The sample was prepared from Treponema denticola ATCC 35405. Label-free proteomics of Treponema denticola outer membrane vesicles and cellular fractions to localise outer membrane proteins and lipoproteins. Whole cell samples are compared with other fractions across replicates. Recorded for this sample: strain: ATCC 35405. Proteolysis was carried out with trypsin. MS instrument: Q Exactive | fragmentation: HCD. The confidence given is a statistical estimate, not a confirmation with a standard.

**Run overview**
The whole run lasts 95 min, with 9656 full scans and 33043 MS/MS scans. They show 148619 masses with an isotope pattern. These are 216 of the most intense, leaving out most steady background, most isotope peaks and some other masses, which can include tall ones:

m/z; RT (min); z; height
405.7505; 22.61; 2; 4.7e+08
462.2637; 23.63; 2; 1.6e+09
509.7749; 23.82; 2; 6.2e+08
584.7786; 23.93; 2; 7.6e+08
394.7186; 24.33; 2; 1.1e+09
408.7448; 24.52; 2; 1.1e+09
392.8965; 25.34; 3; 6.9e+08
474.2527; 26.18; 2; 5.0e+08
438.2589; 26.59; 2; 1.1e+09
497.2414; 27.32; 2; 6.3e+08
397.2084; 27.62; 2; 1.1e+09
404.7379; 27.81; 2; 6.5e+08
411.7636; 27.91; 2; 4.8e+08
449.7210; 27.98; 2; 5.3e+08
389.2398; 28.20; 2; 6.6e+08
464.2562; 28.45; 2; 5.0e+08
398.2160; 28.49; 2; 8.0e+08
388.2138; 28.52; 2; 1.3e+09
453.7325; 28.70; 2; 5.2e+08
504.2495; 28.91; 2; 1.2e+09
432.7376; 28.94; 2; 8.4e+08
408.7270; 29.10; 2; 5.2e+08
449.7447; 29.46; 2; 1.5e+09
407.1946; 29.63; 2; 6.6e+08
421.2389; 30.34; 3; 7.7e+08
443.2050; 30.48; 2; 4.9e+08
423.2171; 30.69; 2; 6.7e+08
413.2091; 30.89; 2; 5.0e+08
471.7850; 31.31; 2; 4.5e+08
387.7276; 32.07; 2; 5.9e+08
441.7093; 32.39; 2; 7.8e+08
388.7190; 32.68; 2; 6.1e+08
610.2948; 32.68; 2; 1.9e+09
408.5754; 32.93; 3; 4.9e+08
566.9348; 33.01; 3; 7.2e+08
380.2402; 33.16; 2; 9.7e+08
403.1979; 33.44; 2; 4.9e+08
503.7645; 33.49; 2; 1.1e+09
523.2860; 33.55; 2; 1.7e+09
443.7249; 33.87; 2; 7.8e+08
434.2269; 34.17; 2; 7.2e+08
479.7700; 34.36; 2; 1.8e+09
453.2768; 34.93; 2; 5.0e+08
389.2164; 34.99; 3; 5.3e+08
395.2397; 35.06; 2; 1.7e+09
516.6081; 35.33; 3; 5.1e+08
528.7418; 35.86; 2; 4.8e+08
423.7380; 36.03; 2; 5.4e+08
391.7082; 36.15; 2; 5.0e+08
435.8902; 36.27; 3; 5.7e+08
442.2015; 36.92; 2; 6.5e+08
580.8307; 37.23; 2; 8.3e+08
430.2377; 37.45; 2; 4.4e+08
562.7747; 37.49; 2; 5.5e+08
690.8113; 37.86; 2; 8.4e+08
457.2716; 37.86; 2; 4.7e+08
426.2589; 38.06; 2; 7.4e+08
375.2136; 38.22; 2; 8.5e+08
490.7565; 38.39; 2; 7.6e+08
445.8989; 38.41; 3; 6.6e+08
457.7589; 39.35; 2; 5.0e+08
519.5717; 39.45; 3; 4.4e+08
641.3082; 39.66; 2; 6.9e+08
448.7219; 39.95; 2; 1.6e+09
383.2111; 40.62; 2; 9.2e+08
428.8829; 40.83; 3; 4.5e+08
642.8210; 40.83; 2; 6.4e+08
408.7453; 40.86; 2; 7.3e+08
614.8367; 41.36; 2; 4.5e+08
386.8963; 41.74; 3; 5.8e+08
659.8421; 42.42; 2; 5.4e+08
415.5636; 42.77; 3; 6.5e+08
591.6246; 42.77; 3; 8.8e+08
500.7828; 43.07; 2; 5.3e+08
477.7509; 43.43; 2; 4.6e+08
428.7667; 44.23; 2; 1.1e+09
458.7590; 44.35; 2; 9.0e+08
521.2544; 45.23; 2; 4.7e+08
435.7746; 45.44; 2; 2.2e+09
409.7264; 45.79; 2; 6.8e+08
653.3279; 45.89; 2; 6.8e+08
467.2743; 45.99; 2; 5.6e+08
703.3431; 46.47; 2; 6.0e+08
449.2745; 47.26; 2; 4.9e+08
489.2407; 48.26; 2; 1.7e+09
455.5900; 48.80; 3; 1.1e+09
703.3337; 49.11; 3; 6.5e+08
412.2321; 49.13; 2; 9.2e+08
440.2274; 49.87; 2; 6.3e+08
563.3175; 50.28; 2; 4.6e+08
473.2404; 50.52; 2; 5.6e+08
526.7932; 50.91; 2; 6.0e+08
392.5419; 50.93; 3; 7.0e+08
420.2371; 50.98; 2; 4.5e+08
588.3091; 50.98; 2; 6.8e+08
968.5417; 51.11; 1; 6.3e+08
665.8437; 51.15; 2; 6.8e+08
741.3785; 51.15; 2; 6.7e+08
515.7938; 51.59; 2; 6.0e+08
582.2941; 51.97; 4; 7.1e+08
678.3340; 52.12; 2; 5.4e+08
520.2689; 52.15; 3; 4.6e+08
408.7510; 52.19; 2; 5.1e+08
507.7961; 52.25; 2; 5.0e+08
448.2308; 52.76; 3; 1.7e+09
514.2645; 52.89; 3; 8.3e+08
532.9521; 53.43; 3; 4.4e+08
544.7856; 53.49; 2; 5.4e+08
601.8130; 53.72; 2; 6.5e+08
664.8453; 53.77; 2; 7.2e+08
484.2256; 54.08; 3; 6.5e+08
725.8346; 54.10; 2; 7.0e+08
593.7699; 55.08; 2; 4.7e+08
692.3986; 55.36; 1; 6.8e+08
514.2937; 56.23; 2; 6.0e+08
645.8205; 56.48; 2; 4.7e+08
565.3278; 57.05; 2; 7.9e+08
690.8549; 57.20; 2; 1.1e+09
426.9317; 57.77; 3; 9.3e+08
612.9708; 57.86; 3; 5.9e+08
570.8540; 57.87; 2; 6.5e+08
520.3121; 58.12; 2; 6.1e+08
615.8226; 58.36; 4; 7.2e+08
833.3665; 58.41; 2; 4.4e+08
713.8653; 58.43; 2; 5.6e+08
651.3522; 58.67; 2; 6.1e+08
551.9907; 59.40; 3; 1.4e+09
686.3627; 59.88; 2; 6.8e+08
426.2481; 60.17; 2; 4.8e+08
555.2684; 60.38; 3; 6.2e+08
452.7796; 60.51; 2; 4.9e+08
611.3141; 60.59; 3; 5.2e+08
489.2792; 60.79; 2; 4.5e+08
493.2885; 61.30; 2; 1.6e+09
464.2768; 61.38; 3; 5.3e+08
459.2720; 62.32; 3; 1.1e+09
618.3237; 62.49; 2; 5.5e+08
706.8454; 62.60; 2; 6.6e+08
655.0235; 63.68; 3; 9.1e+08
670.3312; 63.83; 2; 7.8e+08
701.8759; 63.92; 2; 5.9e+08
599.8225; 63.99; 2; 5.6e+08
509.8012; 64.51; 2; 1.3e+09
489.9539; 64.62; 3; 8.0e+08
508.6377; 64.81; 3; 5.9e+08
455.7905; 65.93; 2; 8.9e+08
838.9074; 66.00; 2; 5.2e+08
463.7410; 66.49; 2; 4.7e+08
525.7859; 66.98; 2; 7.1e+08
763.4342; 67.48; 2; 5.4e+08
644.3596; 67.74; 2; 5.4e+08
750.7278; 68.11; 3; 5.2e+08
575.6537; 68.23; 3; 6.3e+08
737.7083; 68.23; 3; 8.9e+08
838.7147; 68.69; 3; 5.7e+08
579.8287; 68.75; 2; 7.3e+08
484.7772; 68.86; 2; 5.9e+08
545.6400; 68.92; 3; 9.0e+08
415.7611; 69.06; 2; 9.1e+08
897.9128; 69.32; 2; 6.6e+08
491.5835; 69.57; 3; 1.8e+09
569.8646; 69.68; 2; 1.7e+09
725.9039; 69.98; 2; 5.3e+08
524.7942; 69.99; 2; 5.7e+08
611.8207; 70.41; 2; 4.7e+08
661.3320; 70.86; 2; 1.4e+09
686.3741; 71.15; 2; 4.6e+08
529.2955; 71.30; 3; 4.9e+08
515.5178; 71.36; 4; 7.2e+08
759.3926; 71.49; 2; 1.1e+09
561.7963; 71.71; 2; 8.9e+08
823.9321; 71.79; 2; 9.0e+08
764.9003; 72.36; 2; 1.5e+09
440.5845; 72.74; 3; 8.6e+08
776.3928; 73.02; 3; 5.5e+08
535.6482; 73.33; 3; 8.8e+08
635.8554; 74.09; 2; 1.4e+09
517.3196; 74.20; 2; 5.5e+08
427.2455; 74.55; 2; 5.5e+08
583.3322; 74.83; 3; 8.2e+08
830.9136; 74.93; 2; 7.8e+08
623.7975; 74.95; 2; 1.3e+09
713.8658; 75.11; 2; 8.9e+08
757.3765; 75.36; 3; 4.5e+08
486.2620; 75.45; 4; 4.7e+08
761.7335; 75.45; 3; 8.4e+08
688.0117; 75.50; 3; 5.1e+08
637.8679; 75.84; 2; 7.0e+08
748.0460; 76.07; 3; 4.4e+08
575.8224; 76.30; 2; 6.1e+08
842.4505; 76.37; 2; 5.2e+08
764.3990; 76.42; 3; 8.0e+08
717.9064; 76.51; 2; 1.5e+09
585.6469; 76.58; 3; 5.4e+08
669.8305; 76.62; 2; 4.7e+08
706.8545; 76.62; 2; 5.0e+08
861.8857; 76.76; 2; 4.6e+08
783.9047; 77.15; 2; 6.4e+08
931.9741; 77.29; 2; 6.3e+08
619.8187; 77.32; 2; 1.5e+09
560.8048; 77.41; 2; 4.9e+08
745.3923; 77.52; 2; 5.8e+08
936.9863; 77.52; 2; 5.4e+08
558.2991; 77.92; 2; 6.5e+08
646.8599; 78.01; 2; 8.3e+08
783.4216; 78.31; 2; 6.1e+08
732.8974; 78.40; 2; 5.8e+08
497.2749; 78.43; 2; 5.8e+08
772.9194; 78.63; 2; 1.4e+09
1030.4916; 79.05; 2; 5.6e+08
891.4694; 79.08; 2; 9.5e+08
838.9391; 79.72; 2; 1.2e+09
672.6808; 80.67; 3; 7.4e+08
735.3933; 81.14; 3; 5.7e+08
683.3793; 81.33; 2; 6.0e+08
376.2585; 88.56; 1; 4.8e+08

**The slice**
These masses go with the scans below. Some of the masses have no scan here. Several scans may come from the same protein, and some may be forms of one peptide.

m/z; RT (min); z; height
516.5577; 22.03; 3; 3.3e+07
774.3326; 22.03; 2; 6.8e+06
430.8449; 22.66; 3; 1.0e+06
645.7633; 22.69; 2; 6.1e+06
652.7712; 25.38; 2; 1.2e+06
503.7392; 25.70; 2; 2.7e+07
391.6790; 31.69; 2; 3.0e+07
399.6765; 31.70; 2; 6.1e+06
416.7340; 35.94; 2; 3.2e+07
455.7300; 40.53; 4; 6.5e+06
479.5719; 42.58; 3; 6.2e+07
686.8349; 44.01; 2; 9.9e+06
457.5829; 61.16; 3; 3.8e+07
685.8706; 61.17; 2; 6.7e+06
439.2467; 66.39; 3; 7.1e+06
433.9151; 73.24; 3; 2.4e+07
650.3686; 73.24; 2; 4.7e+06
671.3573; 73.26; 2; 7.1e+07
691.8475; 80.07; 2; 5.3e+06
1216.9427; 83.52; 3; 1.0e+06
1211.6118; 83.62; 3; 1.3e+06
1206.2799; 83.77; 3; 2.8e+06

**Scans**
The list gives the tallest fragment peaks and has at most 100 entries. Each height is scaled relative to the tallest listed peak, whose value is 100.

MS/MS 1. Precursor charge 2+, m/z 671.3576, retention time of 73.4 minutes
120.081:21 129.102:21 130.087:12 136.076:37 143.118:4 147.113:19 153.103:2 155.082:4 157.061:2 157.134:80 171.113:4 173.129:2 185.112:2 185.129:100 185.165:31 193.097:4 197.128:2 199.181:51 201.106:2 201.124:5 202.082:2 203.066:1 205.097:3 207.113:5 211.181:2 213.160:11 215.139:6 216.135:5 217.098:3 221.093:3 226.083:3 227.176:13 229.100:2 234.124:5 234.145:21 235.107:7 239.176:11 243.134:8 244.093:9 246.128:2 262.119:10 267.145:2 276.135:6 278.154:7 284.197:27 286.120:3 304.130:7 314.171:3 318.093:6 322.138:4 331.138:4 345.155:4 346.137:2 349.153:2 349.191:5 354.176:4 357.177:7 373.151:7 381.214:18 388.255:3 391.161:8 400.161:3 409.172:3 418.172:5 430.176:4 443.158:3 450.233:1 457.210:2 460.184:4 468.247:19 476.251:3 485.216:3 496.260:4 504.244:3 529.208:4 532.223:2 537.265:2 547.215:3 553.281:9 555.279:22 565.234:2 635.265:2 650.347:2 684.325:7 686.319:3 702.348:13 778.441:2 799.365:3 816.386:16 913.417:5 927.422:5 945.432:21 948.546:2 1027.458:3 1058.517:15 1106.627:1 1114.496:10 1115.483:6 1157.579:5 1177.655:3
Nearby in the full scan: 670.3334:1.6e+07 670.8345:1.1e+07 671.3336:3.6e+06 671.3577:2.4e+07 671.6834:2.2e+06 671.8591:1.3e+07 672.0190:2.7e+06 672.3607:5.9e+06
Marked peaks: y1 +K at 147.113, y2 +S at 234.145, y3 +F at 381.214, y4 +S at 468.247, y5 +S at 555.279, y6 +F at 702.348, y7 +N at 816.386, y8 +E at 945.432, y9 +I at 1058.517, y10 +V at 1157.579, b2 +AL at 185.129, b3 +V at 284.197, y1-H2O at 129.102, y1-NH3 at 130.087, y2-H2O at 216.135, y4-H2O at 450.233, y5-H2O at 537.265, y7-NH3 at 799.365, y8-H2O at 927.422, a2 at 157.134, LV-CO internal at 185.165, FS-CO internal at 207.113, LV internal at 213.160, IE-CO internal at 215.139, FS-H2O internal at 217.098, EN-H2O internal at 226.083, NF-CO internal at 234.124, FS internal at 235.107, IE internal at 243.134, EN internal at 244.093, NF internal at 262.119, FSS-H2O internal at 304.130, FSS internal at 322.138, NFS-H2O internal at 331.138, NFS internal at 349.153, IEN internal at 357.177, ENF-H2O internal at 373.151, ENF internal at 391.161, SSFS internal at 409.172, IENF internal at 504.244, F immonium at 120.081
Assignment: ALVIENFSSFSK [confident]
Likely co-fragmented peptide: IISGGPMMGFAMK [z=2] - b2 at 227.176, y2 at 278.154, y3 at 349.191, y4 at 496.260, y5 at 553.281, y6 at 684.325

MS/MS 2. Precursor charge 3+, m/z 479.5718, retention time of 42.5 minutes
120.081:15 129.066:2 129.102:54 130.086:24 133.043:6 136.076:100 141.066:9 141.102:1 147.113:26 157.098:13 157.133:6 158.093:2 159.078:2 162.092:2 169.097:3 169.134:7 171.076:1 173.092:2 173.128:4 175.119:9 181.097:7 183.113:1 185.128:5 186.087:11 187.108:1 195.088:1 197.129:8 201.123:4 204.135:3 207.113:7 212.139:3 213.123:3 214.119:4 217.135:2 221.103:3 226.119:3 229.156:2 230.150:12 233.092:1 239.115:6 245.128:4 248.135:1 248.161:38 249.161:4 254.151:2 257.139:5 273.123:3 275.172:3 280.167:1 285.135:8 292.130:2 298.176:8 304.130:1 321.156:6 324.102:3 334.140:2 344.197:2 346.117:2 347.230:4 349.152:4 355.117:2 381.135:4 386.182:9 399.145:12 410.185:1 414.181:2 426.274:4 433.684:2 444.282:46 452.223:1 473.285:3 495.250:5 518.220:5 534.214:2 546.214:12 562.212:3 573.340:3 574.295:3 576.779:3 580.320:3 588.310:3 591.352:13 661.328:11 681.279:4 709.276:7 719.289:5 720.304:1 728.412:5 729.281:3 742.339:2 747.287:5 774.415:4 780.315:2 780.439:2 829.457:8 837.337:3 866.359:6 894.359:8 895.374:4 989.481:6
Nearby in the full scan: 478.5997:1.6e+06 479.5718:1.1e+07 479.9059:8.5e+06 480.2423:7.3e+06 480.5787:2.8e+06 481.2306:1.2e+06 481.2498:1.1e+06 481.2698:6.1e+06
Marked peaks: y1 +K at 147.113, y2 +T at 248.161, y3 +V at 347.230, y4 +P at 444.282, y5 +F at 591.352, y6 +H at 728.412, y7 +T at 829.457, y8 +C[Carbamidomethyl] at 989.481, y8++ at 495.250, y9++ +Y at 576.779, b2 +VG at 157.098, b3 +G at 214.119, y1-NH3 at 130.086, y2-H2O at 230.150, y4-H2O at 426.274, y5-H2O at 573.340, a2 at 129.102, GA internal at 129.066, PV-CO internal at 169.134, VT-CO internal at 173.128, VT-H2O internal at 183.113, GGA internal at 186.087, PV internal at 197.129, VT internal at 201.123, FP-CO internal at 217.135, TH-H2O internal at 221.103, TH internal at 239.115, FP internal at 245.128, HF-CO internal at 257.139, PVT-H2O internal at 280.167, HF internal at 285.135, GAY internal at 292.130, PVT internal at 298.176, YC[Carbamidomethyl] internal at 324.102, FPV internal at 344.197, GGAY internal at 349.152, C[Carbamidomethyl]TH-H2O internal at 381.135, THF internal at 386.182, C[Carbamidomethyl]TH internal at 399.145, C[Carbamidomethyl]THF internal at 546.214, YC[Carbamidomethyl]TH internal at 562.212, F immonium at 120.081, C(cam) immonium at 133.043, Y immonium at 136.076
Assignment: VGGAYC[Carbamidomethyl]THFPVTK [confident]

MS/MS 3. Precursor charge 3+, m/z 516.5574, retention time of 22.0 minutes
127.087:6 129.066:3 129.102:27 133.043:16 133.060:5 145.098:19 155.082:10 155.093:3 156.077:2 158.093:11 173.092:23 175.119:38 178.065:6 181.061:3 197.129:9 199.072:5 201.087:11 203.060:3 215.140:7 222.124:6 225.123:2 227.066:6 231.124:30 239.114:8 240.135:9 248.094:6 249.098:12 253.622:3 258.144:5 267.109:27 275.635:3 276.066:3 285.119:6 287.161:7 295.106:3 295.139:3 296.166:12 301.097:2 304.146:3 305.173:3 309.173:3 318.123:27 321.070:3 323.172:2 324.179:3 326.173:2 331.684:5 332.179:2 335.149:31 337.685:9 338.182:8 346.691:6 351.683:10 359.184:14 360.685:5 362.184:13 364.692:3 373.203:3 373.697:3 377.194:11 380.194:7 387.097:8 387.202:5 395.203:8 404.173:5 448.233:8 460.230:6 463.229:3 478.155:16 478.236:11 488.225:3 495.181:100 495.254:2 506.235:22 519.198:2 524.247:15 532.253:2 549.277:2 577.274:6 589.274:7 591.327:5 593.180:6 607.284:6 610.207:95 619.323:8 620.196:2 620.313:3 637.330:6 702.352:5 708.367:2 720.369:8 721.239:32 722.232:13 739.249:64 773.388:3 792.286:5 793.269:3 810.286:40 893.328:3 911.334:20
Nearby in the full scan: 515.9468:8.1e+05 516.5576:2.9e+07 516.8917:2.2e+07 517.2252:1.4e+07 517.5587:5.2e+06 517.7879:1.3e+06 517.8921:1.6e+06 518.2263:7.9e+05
Marked peaks: y1 +R at 175.119, y2 +C[Carbamidomethyl] at 335.149, y3 +C[Carbamidomethyl] at 495.181, y3++ at 248.094, y4 +D at 610.207, y5 +E at 739.249, y6 +A at 810.286, y7 +T at 911.334, b2 +EK at 258.144, b3 +H at 395.203, b4 +E at 524.247, b5 +L at 637.330, y1-NH3 at 158.093, y2-NH3 at 318.123, y3-NH3 at 478.155, y4-NH3 at 593.180, y5-H2O at 721.239, y7-H2O at 893.328, b2-H2O at 240.135, b3-H2O at 377.194, b4-H2O at 506.235, b4-H2O++ at 253.622, b5-H2O at 619.323, b6-H2O at 720.369, b6-H2O++ at 360.685, TA-CO internal at 145.098, TA-H2O internal at 155.082, TA internal at 173.092, LT-H2O internal at 197.129, AE internal at 201.087, LT internal at 215.140, HE-CO internal at 239.114, HE-H2O internal at 249.098, HE internal at 267.109, DC[Carbamidomethyl] internal at 276.066, C[Carbamidomethyl]C[Carbamidomethyl] internal at 321.070, HEL-H2O internal at 362.184, HEL internal at 380.194, C(cam) immonium at 133.043
Assignment: EKHELTAEDC[Carbamidomethyl]C[Carbamidomethyl]R [confident]

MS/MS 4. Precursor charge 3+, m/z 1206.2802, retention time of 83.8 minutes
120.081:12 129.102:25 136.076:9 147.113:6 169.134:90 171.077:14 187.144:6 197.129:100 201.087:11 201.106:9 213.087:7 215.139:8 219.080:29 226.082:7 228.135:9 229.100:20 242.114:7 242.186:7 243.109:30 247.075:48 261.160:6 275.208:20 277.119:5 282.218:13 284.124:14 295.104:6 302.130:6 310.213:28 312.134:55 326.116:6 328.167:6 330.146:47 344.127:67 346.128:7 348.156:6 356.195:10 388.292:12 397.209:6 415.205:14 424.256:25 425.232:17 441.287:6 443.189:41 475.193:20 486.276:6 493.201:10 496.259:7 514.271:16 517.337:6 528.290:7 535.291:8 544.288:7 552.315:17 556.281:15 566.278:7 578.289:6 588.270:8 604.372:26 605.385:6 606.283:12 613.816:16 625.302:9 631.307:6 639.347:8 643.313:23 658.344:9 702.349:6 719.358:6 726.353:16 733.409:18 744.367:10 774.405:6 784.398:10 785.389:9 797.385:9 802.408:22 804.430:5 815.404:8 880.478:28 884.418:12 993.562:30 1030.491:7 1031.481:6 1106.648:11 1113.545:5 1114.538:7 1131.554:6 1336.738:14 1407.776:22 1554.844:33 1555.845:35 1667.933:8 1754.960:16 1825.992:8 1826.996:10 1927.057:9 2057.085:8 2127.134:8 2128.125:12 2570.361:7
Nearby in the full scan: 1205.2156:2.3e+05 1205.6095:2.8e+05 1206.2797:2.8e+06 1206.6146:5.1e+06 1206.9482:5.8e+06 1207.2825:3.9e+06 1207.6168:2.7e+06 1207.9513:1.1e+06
Marked peaks: y1 +K at 147.113, y2 +K at 275.208, y3 +I at 388.292, y4 +E at 517.337, y5 +S at 604.372, y6 +E at 733.409, y7 +F at 880.478, y8 +L at 993.562, y9 +I at 1106.648, y11 +ET at 1336.738, y12 +A at 1407.776, y13 +F at 1554.844, y14 +I at 1667.933, y15 +S at 1754.960, y16 +A at 1825.992, y17 +T at 1927.057, y19 +AE at 2127.134, b2 +DM at 247.075, b3 +P at 344.127, b5 +VI at 556.281, y1-H2O at 129.102, b3-H2O at 326.116, a2 at 219.080, PVI internal at 310.213, MPV internal at 328.167, PMT internal at 330.146, ESE internal at 346.128, SYP internal at 348.156, INQ internal at 356.195, PVIN internal at 424.256, PMTLA internal at 514.271, PVINQ internal at 552.315, PVINQS internal at 639.347, PMTLAE internal at 643.313, F immonium at 120.081, Y immonium at 136.076, y13 isotope at 1555.845, y16 isotope at 1826.996, y19 isotope at 2128.125
Assignment: DMPVINQSYPMTLAETASIFAETILFESEIKK [confident]

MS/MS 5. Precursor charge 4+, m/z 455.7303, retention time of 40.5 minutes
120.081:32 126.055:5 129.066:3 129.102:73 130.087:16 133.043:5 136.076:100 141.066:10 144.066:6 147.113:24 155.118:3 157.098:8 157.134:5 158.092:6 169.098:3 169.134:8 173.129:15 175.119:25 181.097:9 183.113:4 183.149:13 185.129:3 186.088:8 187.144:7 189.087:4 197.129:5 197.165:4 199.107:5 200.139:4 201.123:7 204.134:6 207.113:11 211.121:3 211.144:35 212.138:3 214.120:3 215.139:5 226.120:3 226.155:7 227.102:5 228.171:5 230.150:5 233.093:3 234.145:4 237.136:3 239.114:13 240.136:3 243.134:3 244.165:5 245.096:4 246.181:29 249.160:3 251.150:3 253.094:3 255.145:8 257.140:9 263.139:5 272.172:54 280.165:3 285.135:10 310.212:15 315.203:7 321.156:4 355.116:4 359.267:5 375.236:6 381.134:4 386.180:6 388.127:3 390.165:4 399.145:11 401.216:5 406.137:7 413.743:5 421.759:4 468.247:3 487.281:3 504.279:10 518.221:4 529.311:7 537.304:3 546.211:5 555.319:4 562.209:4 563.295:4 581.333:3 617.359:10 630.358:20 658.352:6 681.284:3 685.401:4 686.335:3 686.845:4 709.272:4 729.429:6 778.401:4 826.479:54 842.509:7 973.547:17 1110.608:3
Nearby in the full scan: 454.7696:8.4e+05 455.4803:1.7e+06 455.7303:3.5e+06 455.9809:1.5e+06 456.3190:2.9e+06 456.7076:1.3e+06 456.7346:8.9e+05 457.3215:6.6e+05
Marked peaks: y1 +R at 175.119, y2 +P at 272.172, y3 +E at 401.216, y4 +K at 529.311, y5 +T at 630.358, y6 +V at 729.429, y7 +P at 826.479, y7++ at 413.743, y8 +F at 973.547, y8++ at 487.281, y9 +H at 1110.608, b2 +VG at 157.098, b3 +G at 214.120, y1-NH3 at 158.092, y2-NH3 at 255.145, a2 at 129.102, GA internal at 129.066, PV-CO internal at 169.134, VT-CO internal at 173.129, VT-H2O internal at 183.113, GGA internal at 186.088, PV internal at 197.129, EP-CO internal at 199.107, VT internal at 201.123, TH-CO internal at 211.121, TK-H2O internal at 212.138, EP internal at 227.102, TK internal at 230.150, TH internal at 239.114, HF-CO internal at 257.140, HF internal at 285.135, C[Carbamidomethyl]TH-H2O internal at 381.134, THF internal at 386.180, C[Carbamidomethyl]TH internal at 399.145, C[Carbamidomethyl]THF internal at 546.211, PVTKE internal at 555.319, YC[Carbamidomethyl]TH internal at 562.209, F immonium at 120.081, C(cam) immonium at 133.043, Y immonium at 136.076
Assignment: VGGAYC[Carbamidomethyl]THFPVTKEPR as its M+1 isotope [confident]

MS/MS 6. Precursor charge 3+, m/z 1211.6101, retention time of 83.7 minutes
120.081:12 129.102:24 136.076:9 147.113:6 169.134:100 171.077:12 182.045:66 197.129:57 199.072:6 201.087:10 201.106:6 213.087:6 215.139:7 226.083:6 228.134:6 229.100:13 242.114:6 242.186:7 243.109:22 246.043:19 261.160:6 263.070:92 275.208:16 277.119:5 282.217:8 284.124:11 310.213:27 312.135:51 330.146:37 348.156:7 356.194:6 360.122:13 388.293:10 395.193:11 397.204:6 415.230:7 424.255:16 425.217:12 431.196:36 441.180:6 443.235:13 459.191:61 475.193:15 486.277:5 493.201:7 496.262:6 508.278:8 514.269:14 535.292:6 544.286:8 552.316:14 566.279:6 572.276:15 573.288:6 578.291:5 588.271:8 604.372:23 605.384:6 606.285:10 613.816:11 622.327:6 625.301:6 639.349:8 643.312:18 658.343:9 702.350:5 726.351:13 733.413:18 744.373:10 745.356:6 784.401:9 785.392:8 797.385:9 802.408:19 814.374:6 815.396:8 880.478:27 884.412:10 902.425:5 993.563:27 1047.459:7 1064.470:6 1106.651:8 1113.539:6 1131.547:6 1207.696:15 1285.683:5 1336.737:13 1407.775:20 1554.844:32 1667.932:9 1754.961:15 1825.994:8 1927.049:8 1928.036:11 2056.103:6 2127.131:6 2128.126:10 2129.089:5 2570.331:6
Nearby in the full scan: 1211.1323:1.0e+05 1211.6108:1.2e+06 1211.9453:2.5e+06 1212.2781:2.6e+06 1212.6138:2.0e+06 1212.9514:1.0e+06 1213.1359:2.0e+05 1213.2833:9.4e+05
Against scan 4, the neutral mass is about 15.99 Da heavier. Shared peaks include that scan's y11, y12, y13, y14, y15, y16, y17 and y19. Moved by the same mass: scan 4's b2 to 263.070, b3 to 360.122, b5 to 572.276.
Marked peaks: y1 +K at 147.113, y2 +K at 275.208, y3 +I at 388.293, y5 +SE at 604.372, y6 +E at 733.413, y7 +F at 880.478, y8 +L at 993.563, y9 +I at 1106.651, y10 +T at 1207.696, y11 +E at 1336.737, y12 +A at 1407.775, y13 +F at 1554.844, y14 +I at 1667.932, y15 +S at 1754.961, y16 +A at 1825.994, y17 +T at 1927.049, y18 +E at 2056.103, y19 +A at 2127.131, b2 +DM[Oxidation] at 263.070, b3 +P at 360.122, b4 +V at 459.191, b5 +I at 572.276, b7 +NQ at 814.374, b9 +SY at 1064.470, y1-H2O at 129.102, b2-CH4SO at 199.072, b4-CH4SO at 395.193, b4-H2O at 441.180, b5-CH4SO at 508.278, a4 at 431.196, PVI internal at 310.213, PMT internal at 330.146, SYP internal at 348.156, INQ internal at 356.194, PVIN internal at 424.255, PMTL internal at 443.235, PMTLA internal at 514.269, PVINQ internal at 552.316, PVINQS internal at 639.349, PMTLAE internal at 643.312, F immonium at 120.081, Y immonium at 136.076, y19 isotope at 2128.126
Assignment: DM[Oxidation]PVINQSYPMTLAETASIFAETILFESEIKK [confident]

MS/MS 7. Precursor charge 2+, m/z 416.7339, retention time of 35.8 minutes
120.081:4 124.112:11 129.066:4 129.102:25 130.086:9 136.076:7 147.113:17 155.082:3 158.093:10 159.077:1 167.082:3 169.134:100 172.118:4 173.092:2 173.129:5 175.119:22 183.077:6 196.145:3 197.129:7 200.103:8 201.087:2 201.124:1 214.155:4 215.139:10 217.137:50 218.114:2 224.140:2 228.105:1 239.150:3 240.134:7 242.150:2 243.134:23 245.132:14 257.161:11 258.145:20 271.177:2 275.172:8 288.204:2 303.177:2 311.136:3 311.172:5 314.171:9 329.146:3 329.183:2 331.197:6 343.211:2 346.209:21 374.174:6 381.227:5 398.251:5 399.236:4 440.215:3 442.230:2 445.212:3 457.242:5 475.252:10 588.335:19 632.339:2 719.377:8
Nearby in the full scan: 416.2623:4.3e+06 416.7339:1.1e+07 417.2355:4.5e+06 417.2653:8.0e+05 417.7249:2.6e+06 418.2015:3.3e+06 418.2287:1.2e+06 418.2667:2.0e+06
Marked peaks: y1 +K at 147.113, y2 +Q at 275.172, y3 +A at 346.209, y4 +E at 475.252, y5 +L at 588.335, y6 +M at 719.377, b2 +LM at 245.132, y1-H2O at 129.102, y1-NH3 at 130.086, y2-H2O at 257.161, y2-NH3 at 258.145, y3-NH3 at 329.183, y4-H2O at 457.242, a2 at 217.137, EAQ-H2O internal at 311.136, LEA internal at 314.171, EAQ internal at 329.146, MLE internal at 374.174, LEAQ internal at 442.230, MLEA internal at 445.212
Assignment: LMLEAQK [confident]

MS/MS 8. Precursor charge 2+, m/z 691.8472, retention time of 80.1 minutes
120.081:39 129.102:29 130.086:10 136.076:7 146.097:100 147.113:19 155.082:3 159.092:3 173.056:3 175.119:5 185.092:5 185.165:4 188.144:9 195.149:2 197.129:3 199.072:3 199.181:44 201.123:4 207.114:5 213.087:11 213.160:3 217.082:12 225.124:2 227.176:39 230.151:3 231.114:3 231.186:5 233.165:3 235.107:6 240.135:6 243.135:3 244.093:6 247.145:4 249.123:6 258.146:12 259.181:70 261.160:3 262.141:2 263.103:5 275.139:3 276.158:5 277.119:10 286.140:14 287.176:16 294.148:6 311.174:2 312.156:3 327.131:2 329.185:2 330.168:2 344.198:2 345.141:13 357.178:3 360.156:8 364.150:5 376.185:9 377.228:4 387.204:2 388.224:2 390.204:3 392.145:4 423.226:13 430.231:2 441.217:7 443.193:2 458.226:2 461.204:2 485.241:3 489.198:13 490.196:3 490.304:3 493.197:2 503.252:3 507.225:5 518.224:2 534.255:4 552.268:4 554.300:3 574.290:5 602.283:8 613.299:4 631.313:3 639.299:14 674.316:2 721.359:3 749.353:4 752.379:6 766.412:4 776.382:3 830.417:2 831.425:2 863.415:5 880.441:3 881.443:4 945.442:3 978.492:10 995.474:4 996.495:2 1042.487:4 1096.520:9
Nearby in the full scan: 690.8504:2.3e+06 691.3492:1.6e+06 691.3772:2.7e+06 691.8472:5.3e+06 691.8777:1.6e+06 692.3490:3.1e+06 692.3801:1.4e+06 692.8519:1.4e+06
Marked peaks: y1 +K at 147.113, y2 +E at 276.158, y3 +F at 423.226, y4 +E at 552.268, y5 +S at 639.299, y6 +I at 752.379, y7 +Q at 880.441, y8 +D at 995.474, y9 +T at 1096.520, b2 +[Delta:H(2)C(2)]-IF at 287.176, b3 +T at 388.224, b4 +D at 503.252, b5 +Q at 631.313, b7 +IS at 831.425, y1-H2O at 129.102, y1-NH3 at 130.086, y2-H2O at 258.146, y4-H2O at 534.255, y7-NH3 at 863.415, b4-H2O at 485.241, b5-H2O at 613.299, a2 at 259.181, QIS-H2O internal at 311.174, ISE-H2O internal at 312.156, TDQ-H2O internal at 327.131, QIS internal at 329.185, ISE internal at 330.168, TDQ internal at 345.141, DQI internal at 357.178, FTD internal at 364.150, TDQI internal at 458.226, SEFE internal at 493.197, F immonium at 120.081
Assignment: [Delta:H(2)C(2)]-IFTDQISEFEK [probable]

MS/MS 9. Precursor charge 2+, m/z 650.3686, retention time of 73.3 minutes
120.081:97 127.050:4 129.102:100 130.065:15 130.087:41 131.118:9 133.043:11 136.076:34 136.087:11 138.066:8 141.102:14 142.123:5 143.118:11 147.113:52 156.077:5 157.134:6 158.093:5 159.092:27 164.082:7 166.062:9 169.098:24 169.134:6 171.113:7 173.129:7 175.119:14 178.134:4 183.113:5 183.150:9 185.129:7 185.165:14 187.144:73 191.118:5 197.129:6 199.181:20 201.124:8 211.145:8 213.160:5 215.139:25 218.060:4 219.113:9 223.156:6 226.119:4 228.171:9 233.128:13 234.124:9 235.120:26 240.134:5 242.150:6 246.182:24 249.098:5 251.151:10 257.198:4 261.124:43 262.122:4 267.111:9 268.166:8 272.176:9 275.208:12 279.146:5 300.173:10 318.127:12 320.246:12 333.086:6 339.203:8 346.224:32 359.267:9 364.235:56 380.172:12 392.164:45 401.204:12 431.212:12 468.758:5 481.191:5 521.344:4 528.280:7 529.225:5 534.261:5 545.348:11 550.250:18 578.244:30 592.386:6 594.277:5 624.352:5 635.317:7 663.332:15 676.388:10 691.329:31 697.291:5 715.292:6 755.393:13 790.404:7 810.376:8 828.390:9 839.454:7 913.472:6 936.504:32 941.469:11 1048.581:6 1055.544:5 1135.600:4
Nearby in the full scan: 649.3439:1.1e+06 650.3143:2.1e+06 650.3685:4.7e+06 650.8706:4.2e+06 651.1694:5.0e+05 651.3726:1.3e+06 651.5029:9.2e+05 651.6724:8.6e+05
Marked peaks: y1 +K at 147.113, y2 +V at 246.182, y3 +L at 359.267, y4 +W at 545.348, y5 +M at 676.388, y6 +Y at 839.454, y7 +P at 936.504, y7++ at 468.758, b3 +LLH at 364.235, b5 +PY at 624.352, b6 +M at 755.393, b7 +W at 941.469, y1-H2O at 129.102, y1-NH3 at 130.087, y2-H2O at 228.171, b3-H2O at 346.224, a2 at 199.181, a7 at 913.472, PYM internal at 392.164, MWL internal at 431.212, YMW internal at 481.191, HPYM internal at 529.225, PYMW internal at 578.244, YMWL internal at 594.277, PYMWL internal at 691.329, Y immonium at 136.076, W immonium at 159.092
Assignment: LLHPYMWLVK [confident]

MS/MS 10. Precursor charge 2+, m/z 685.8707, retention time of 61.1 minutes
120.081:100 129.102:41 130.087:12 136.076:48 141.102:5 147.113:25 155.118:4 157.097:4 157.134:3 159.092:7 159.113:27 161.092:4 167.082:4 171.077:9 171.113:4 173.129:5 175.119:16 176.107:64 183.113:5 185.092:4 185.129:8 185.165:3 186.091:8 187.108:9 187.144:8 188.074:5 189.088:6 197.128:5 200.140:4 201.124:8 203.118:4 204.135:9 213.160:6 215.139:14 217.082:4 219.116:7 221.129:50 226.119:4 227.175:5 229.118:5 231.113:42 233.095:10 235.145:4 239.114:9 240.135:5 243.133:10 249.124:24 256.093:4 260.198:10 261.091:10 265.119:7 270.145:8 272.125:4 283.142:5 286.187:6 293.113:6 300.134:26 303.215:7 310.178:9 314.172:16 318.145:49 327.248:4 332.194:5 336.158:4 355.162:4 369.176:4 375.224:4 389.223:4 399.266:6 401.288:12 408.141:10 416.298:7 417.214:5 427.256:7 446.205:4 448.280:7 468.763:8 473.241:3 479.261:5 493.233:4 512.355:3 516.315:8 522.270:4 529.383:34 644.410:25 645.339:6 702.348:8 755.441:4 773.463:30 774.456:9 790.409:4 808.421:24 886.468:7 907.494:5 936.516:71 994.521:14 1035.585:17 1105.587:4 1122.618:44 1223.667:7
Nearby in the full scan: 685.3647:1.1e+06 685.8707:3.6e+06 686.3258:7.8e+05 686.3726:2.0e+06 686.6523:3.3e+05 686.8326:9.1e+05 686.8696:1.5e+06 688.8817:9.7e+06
Marked peaks: y1 +K at 147.113, y2 +R at 303.215, y3 +L at 416.298, y4 +I at 529.383, y5 +D at 644.410, y7 +YE at 936.516, y7++ at 468.763, y8 +V at 1035.585, y9 +S at 1122.618, y10 +T at 1223.667, b2 +FT at 249.124, b3 +S at 336.158, y1-H2O at 129.102, y1-NH3 at 130.087, y2-NH3 at 286.187, y4-NH3 at 512.355, y6-H2O at 755.441, y9-NH3 at 1105.587, b2-H2O at 231.113, b3-H2O at 318.145, b4-H2O at 417.214, a2 at 221.129, SV-CO internal at 159.113, TS-CO internal at 161.092, TS-H2O internal at 171.077, SV internal at 187.108, TS internal at 189.088, DI-CO internal at 201.124, IL internal at 227.175, DI internal at 229.118, YE-CO internal at 265.119, YE internal at 293.113, YED internal at 408.141, F immonium at 120.081, Y immonium at 136.076
Assignment: FTSVYEDILRK [confident]

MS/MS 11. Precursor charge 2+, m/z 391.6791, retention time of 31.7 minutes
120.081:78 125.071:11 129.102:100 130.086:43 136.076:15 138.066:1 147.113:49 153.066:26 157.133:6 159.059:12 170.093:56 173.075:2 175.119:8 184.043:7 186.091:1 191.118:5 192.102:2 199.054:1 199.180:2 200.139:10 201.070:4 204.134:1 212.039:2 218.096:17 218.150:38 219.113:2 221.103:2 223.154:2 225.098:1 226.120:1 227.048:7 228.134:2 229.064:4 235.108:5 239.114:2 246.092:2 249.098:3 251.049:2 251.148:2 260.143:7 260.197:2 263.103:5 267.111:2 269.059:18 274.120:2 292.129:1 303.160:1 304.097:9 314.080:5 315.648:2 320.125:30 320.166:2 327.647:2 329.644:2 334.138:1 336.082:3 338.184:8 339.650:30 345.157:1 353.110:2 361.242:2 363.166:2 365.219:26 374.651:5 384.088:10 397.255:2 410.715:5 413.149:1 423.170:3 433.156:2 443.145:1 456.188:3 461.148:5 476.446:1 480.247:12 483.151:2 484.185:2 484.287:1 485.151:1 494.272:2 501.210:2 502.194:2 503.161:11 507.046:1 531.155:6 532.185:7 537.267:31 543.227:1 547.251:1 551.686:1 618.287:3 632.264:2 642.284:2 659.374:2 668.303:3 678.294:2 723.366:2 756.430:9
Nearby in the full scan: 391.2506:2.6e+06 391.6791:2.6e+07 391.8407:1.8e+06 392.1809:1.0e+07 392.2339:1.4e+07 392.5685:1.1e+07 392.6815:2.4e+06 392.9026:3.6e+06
Marked peaks: y1 +K at 147.113, y2 +A at 218.150, y3 +F at 365.219, y4 +D at 480.247, y5 +G at 537.267, y6 +M at 668.303, b2 +NM at 246.092, y1-H2O at 129.102, y1-NH3 at 130.086, y2-H2O at 200.139, b2-NH3 at 229.064, a2 at 218.096, MGD internal at 304.097, GDF internal at 320.125, DFA internal at 334.138, F immonium at 120.081
Assignment: NMGDFAK [confident]

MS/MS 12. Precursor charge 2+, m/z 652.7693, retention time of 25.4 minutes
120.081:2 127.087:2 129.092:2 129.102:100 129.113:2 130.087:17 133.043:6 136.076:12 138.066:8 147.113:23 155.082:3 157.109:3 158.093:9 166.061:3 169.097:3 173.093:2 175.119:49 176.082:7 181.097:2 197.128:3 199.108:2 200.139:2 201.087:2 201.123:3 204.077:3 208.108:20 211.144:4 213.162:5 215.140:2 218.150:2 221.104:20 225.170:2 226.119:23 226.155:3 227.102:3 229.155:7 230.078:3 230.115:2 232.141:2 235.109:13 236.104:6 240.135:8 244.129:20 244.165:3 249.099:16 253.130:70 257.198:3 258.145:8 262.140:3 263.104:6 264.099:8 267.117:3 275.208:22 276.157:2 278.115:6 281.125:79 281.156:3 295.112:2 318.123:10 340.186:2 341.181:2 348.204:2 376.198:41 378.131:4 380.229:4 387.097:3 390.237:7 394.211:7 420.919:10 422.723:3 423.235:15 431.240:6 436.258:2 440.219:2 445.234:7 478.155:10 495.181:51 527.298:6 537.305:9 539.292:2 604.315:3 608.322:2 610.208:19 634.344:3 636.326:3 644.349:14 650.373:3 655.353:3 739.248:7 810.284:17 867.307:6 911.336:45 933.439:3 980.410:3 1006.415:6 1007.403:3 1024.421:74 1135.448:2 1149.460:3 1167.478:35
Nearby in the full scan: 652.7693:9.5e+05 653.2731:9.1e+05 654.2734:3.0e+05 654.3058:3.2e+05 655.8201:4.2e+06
Relative to scan 3, this peptide measures about 243.13 Da lighter. Recurring here: that scan's y1, y3, y4, y5, y6 and y7. Shifted by that mass: scan 3's b4 to 281.125 (b2 here), b5 to 394.211 (b3 here).
Marked peaks: y1 +R at 175.119, y3 +C[Carbamidomethyl]C[Carbamidomethyl] at 495.181, y4 +D at 610.208, y5 +E at 739.248, y6 +A at 810.284, y7 +T at 911.336, y8 +L at 1024.421, y9 +E[Methyl] at 1167.478, b2 +HE[Methyl] at 281.125, b3 +L at 394.211, y1-H2O at 157.109, y1-NH3 at 158.093, y2-NH3 at 318.123, y3-NH3 at 478.155, y8-H2O at 1006.415, y8-NH3 at 1007.403, y9-H2O at 1149.460, b3-H2O at 376.198, a2 at 253.130, TA-H2O internal at 155.082, TA internal at 173.093, LT-H2O internal at 197.128, AE internal at 201.087, LT internal at 215.140, R immonium at 129.113, C(cam) immonium at 133.043
Assignment: HE[Methyl]LTAEDC[Carbamidomethyl]C[Carbamidomethyl]R [probable]

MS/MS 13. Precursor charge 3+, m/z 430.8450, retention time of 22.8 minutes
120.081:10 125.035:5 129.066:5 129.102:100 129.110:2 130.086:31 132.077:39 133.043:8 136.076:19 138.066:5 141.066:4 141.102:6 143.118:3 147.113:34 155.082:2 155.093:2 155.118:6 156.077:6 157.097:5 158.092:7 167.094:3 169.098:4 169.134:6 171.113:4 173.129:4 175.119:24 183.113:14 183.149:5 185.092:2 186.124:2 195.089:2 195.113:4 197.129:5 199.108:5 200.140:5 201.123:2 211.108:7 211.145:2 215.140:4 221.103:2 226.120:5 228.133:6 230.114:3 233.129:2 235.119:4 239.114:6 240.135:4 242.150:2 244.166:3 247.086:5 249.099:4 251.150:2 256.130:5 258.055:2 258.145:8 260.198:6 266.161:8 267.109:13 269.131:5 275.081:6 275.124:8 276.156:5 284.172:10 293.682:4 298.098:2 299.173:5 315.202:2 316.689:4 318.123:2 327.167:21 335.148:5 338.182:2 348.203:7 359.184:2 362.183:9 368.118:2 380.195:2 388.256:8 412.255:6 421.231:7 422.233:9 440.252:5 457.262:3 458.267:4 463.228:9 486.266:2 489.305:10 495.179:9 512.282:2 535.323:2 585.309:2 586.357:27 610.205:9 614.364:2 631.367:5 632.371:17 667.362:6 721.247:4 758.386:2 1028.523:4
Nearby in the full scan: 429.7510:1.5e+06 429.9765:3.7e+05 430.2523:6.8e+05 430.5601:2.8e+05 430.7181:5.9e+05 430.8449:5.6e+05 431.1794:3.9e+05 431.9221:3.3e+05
Compared with scan 12, the neutral mass is about 14.01 Da lighter. Recurring here: that scan's y1, y3 and y4. Shifted by that mass: scan 12's b2 to 267.109, b3 to 380.195.
Marked peaks: y1 +R at 175.119, y2 +C[Carbamidomethyl] at 335.148, y3 +C[Carbamidomethyl] at 495.179, y4 +D at 610.205, b2 +HE at 267.109, b3 +L at 380.195, y1-NH3 at 158.092, y2-NH3 at 318.123, y5-H2O at 721.247, b2-H2O at 249.099, b3-H2O at 362.183, b4-H2O at 463.228, a2 at 239.114, C(cam) immonium at 133.043
Assignment: HELTAEDC[Carbamidomethyl]C[Carbamidomethyl]R [probable]

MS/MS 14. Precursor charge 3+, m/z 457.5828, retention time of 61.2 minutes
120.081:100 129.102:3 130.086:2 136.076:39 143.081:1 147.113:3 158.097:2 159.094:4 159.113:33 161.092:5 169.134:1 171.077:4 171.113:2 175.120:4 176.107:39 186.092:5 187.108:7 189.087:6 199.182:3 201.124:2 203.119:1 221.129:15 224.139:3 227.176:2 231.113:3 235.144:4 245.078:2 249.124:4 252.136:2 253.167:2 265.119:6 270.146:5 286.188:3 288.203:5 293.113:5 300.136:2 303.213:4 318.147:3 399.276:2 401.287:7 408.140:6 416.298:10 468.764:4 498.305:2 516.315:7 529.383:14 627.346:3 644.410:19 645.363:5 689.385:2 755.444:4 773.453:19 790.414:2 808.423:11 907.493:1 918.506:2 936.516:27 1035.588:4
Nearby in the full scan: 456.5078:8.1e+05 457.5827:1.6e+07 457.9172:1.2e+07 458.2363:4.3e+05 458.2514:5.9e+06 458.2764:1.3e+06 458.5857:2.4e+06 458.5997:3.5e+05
The same neutral mass as scan 10, in a different charge state and at about the same time. Shared peaks include scan 10's y1, y2, y3, y4, y5, y7, y7++ and y8.
Marked peaks: y1 +K at 147.113, y2 +R at 303.213, y3 +L at 416.298, y4 +I at 529.383, y5 +D at 644.410, y6 +E at 773.453, y7 +Y at 936.516, y7++ at 468.764, y8 +V at 1035.588, b2 +FT at 249.124, y1-H2O at 129.102, y1-NH3 at 130.086, y2-NH3 at 286.188, y3-NH3 at 399.276, y6-H2O at 755.444, y7-H2O at 918.506, b2-H2O at 231.113, b3-H2O at 318.147, a2 at 221.129, SV-CO internal at 159.113, TS-CO internal at 161.092, TS-H2O internal at 171.077, SV internal at 187.108, TS internal at 189.087, IL-CO internal at 199.182, IL internal at 227.176, ED internal at 245.078, YE-CO internal at 265.119, YE internal at 293.113, YED internal at 408.140, DILR internal at 498.305, F immonium at 120.081, Y immonium at 136.076
Assignment: FTSVYEDILRK [confident]

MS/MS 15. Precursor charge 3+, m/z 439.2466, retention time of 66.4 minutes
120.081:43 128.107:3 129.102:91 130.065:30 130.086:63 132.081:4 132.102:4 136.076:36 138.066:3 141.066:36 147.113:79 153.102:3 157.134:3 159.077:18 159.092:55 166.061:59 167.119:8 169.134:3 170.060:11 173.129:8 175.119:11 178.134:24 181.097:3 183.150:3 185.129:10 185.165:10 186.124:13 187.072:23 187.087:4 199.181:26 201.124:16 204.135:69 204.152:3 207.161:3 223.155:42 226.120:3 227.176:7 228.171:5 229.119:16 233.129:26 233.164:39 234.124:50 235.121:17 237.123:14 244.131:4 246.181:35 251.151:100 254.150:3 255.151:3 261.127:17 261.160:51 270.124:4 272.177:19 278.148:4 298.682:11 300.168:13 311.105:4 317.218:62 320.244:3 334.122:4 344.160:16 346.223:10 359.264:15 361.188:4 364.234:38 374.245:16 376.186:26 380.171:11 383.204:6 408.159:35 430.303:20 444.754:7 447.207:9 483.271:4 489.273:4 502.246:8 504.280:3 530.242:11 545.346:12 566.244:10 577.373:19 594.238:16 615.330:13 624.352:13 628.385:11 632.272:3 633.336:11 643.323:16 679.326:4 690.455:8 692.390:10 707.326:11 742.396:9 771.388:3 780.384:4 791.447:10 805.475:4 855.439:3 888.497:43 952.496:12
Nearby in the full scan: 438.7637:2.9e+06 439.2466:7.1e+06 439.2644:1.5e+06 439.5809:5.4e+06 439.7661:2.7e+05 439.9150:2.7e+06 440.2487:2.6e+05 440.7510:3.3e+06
Compared with scan 9, this peptide measures about 16.00 Da heavier. Recurring here: scan 9's b3, b5, y1, y2, y3 and y4. Shifted by that mass: scan 9's b6 to 771.388, y5 to 692.390, y6 to 855.439, y7 to 952.496.
Marked peaks: y1 +K at 147.113, y2 +V at 246.181, y3 +L at 359.264, y4 +W at 545.346, y5 +M[Oxidation] at 692.390, y6 +Y at 855.439, y7 +P at 952.496, b2 +LL at 227.176, b3 +H at 364.234, b5 +PY at 624.352, b6 +M[Oxidation] at 771.388, y1-H2O at 129.102, y1-NH3 at 130.086, y2-H2O at 228.171, y5-CH4SO at 628.385, y6-CH4SO at 791.447, y7-CH4SO at 888.497, b3-H2O at 346.223, a2 at 199.181, PYM[Oxidation] internal at 408.159, M[Oxidation]WL internal at 447.207, PYM[Oxidation]W internal at 594.238, PYM[Oxidation]WL internal at 707.326, Y immonium at 136.076, W immonium at 159.092
Assignment: LLHPYM[Oxidation]WLVK [confident]

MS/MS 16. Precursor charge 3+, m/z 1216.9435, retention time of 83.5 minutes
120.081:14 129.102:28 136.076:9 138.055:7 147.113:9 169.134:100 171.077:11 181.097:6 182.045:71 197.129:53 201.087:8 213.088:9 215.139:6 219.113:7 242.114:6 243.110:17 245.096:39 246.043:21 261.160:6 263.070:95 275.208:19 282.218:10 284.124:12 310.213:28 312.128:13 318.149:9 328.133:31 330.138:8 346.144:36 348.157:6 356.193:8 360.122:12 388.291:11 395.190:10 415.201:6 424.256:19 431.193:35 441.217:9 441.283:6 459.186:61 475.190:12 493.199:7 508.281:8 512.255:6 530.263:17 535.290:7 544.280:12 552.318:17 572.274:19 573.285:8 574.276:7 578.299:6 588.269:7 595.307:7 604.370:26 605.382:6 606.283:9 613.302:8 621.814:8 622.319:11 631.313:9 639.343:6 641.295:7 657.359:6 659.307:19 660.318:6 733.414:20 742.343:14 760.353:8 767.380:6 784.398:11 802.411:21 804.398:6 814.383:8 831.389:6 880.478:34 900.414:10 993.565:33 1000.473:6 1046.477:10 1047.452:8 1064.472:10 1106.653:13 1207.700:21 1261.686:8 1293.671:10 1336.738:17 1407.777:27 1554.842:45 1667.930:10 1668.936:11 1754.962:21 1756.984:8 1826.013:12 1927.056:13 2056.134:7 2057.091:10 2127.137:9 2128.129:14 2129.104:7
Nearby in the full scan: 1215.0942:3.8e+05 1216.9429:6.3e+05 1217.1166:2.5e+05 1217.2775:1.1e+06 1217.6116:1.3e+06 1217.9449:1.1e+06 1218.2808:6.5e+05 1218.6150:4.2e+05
Relative to scan 6, the neutral mass is about 16.00 Da heavier. Recurring here: that scan's y11, y12, y13, y14, y15, y16, y17 and y19.
Marked peaks: y1 +K at 147.113, y2 +K at 275.208, y3 +I at 388.291, y5 +SE at 604.370, y6 +E at 733.414, y7 +F at 880.478, y8 +L at 993.565, y9 +I at 1106.653, y10 +T at 1207.700, y11 +E at 1336.738, y12 +A at 1407.777, y13 +F at 1554.842, y14 +I at 1667.930, y15 +S at 1754.962, y16 +A at 1826.013, y17 +T at 1927.056, y19 +AE at 2127.137, b2 +DM[Oxidation] at 263.070, b3 +P at 360.122, b4 +V at 459.186, b5 +I at 572.274, b7 +NQ at 814.383, b9 +SY at 1064.472, y1-H2O at 129.102, b5-CH4SO at 508.281, b6-CH4SO at 622.319, b9-CH4SO at 1000.473, b9-H2O at 1046.477, b9-NH3 at 1047.452, a5 at 544.280, PVI internal at 310.213, PM[Oxidation]T-H2O internal at 328.133, PM[Oxidation]T internal at 346.144, SYP internal at 348.157, INQ internal at 356.193, PVIN internal at 424.256, PM[Oxidation]TLA internal at 530.263, PVINQ internal at 552.318, PM[Oxidation]TLAE internal at 659.307, F immonium at 120.081, Y immonium at 136.076, y14 isotope at 1668.936, y19 isotope at 2128.129
Assignment: DM[Oxidation]PVINQSYPM[Oxidation]TLAETASIFAETILFESEIKK [confident]

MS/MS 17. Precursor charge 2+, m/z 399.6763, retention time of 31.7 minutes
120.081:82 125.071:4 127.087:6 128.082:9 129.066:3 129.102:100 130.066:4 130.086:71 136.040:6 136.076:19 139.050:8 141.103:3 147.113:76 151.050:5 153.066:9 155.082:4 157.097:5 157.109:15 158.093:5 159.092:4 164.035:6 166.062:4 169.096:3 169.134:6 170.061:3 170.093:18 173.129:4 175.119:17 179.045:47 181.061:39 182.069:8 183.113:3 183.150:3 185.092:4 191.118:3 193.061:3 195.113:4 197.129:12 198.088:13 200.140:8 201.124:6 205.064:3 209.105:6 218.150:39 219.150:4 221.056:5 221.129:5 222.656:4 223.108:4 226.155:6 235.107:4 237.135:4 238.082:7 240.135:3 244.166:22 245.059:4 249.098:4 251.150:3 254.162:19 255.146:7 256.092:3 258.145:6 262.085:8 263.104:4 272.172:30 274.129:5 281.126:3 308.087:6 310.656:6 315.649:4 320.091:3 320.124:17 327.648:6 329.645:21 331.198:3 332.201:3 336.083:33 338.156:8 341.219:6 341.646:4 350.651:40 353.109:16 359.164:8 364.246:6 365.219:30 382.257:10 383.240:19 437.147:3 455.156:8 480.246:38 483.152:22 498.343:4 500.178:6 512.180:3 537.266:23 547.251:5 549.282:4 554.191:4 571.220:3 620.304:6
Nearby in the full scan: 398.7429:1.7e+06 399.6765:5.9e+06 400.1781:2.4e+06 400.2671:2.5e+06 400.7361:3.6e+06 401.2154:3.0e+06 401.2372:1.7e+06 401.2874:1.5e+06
Relative to scan 11, the neutral mass is about 15.99 Da heavier. Shared peaks include that scan's y1, y2, y3, y4 and y5. Moved by the same mass: that scan's b2 to 262.085.
Marked peaks: y1 +K at 147.113, y2 +A at 218.150, y3 +F at 365.219, y4 +D at 480.246, y5 +G at 537.266, b2 +NM[Oxidation] at 262.085, y1-H2O at 129.102, y1-NH3 at 130.086, y2-H2O at 200.140, y2-NH3 at 201.124, y6-CH4SO at 620.304, b2-CH4SO at 198.088, b2-NH3 at 245.059, M[Oxidation]GD internal at 320.091, GDF internal at 320.124, F immonium at 120.081
Assignment: NM[Oxidation]GDFAK [confident]

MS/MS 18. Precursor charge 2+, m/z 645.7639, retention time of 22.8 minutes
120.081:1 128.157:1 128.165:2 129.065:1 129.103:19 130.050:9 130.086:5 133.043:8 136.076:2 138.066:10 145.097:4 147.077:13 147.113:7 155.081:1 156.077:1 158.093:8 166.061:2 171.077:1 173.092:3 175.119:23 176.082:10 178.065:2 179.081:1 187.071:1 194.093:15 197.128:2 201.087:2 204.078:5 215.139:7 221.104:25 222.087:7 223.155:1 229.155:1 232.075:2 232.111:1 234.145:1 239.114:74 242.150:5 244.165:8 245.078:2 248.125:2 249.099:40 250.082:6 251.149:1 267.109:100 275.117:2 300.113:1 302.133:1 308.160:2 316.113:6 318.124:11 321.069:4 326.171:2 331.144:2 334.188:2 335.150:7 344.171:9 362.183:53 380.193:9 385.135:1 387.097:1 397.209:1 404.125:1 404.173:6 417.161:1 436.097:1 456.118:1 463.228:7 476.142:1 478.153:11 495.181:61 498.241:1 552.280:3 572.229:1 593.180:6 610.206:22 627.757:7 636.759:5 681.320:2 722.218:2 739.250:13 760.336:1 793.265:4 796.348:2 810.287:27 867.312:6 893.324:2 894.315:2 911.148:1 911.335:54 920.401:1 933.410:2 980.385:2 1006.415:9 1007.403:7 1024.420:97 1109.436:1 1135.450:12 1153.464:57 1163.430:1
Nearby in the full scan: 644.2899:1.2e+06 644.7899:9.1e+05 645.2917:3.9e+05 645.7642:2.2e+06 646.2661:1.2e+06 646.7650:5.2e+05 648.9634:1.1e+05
The same neutral mass as scan 13, in a different charge state and at about the same time. The peaks in common include that scan's b2, b3, y1, y2, y3 and y4.
Marked peaks: y1 +R at 175.119, y2 +C[Carbamidomethyl] at 335.150, y3 +C[Carbamidomethyl] at 495.181, y4 +D at 610.206, y5 +E at 739.250, y6 +A at 810.287, y7 +T at 911.335, y8 +L at 1024.420, y9 +E at 1153.464, b2 +HE at 267.109, b3 +L at 380.193, b5 +TA at 552.280, b6 +E at 681.320, b7 +D at 796.348, y1-NH3 at 158.093, y2-NH3 at 318.124, y3-NH3 at 478.153, y4-NH3 at 593.180, y5-NH3 at 722.218, y6-NH3 at 793.265, y7-H2O at 893.324, y7-NH3 at 894.315, y8-H2O at 1006.415, y9-H2O at 1135.450, b2-H2O at 249.099, b3-H2O at 362.183, b4-H2O at 463.228, a2 at 239.114, precursor-H2O++ at 636.759, TA-CO internal at 145.097, TA-H2O internal at 155.081, TA internal at 173.092, LT-H2O internal at 197.128, AE internal at 201.087, LT internal at 215.139, ED internal at 245.078, TAE internal at 302.133, AED internal at 316.113, C[Carbamidomethyl]C[Carbamidomethyl] internal at 321.069, TAED internal at 417.161, DC[Carbamidomethyl]C[Carbamidomethyl] internal at 436.097, AEDC[Carbamidomethyl] internal at 476.142, C(cam) immonium at 133.043
Assignment: HELTAEDC[Carbamidomethyl]C[Carbamidomethyl]R [confident]

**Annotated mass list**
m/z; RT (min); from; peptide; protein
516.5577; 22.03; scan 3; EKHELTAEDC[Carbamidomethyl]C[Carbamidomethyl]R; Oligoendopeptidase F, putative (Q73L64)
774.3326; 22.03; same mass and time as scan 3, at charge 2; EKHELTAEDC[Carbamidomethyl]C[Carbamidomethyl]R; Oligoendopeptidase F, putative (Q73L64)
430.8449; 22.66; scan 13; HELTAEDC[Carbamidomethyl]C[Carbamidomethyl]R; Oligoendopeptidase F, putative (Q73L64)
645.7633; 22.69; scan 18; HELTAEDC[Carbamidomethyl]C[Carbamidomethyl]R; Oligoendopeptidase F, putative (Q73L64)
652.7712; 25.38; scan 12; HE[Methyl]LTAEDC[Carbamidomethyl]C[Carbamidomethyl]R; Oligoendopeptidase F, putative (Q73L64)
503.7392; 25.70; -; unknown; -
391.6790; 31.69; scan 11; NMGDFAK; Oligoendopeptidase F, putative (Q73L64)
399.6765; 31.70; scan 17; NM[Oxidation]GDFAK; Oligoendopeptidase F, putative (Q73L64)
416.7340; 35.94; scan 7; LMLEAQK; Oligoendopeptidase F, putative (Q73L64)
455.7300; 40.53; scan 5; VGGAYC[Carbamidomethyl]THFPVTKEPR as its M+1 isotope; Oligoendopeptidase F, putative (Q73L64)
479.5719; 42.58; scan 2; VGGAYC[Carbamidomethyl]THFPVTK; Oligoendopeptidase F, putative (Q73L64)
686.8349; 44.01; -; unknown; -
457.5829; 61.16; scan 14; FTSVYEDILRK; Oligoendopeptidase F, putative (Q73L64)
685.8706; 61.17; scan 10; FTSVYEDILRK; Oligoendopeptidase F, putative (Q73L64)
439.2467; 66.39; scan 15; LLHPYM[Oxidation]WLVK; Oligoendopeptidase F, putative (Q73L64)
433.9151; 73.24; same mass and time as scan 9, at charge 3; LLHPYMWLVK; Oligoendopeptidase F, putative (Q73L64)
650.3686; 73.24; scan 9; LLHPYMWLVK; Oligoendopeptidase F, putative (Q73L64)
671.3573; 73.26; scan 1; ALVIENFSSFSK; Oligoendopeptidase F, putative (Q73L64)
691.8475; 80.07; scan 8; [Delta:H(2)C(2)]-IFTDQISEFEK; Oligoendopeptidase F, putative (Q73L64)
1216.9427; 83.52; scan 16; DM[Oxidation]PVINQSYPM[Oxidation]TLAETASIFAETILFESEIKK; Oligoendopeptidase F, putative (Q73L64)
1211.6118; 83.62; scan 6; DM[Oxidation]PVINQSYPMTLAETASIFAETILFESEIKK; Oligoendopeptidase F, putative (Q73L64)
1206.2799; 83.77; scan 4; DMPVINQSYPMTLAETASIFAETILFESEIKK; Oligoendopeptidase F, putative (Q73L64)

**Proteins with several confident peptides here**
- Scans 1, 2, 3, 4, 5, 6, 7, 8, 9, 10, 11, 12, 13, 14, 15, 16, 17 and 18: 11 peptides of Oligoendopeptidase F, putative (TDE_2001, Q73L64). These scans cover residues 316-334, 351-366, 396-427, 466-484, 495-504, 540-550 and 579-589 of its 597 residues.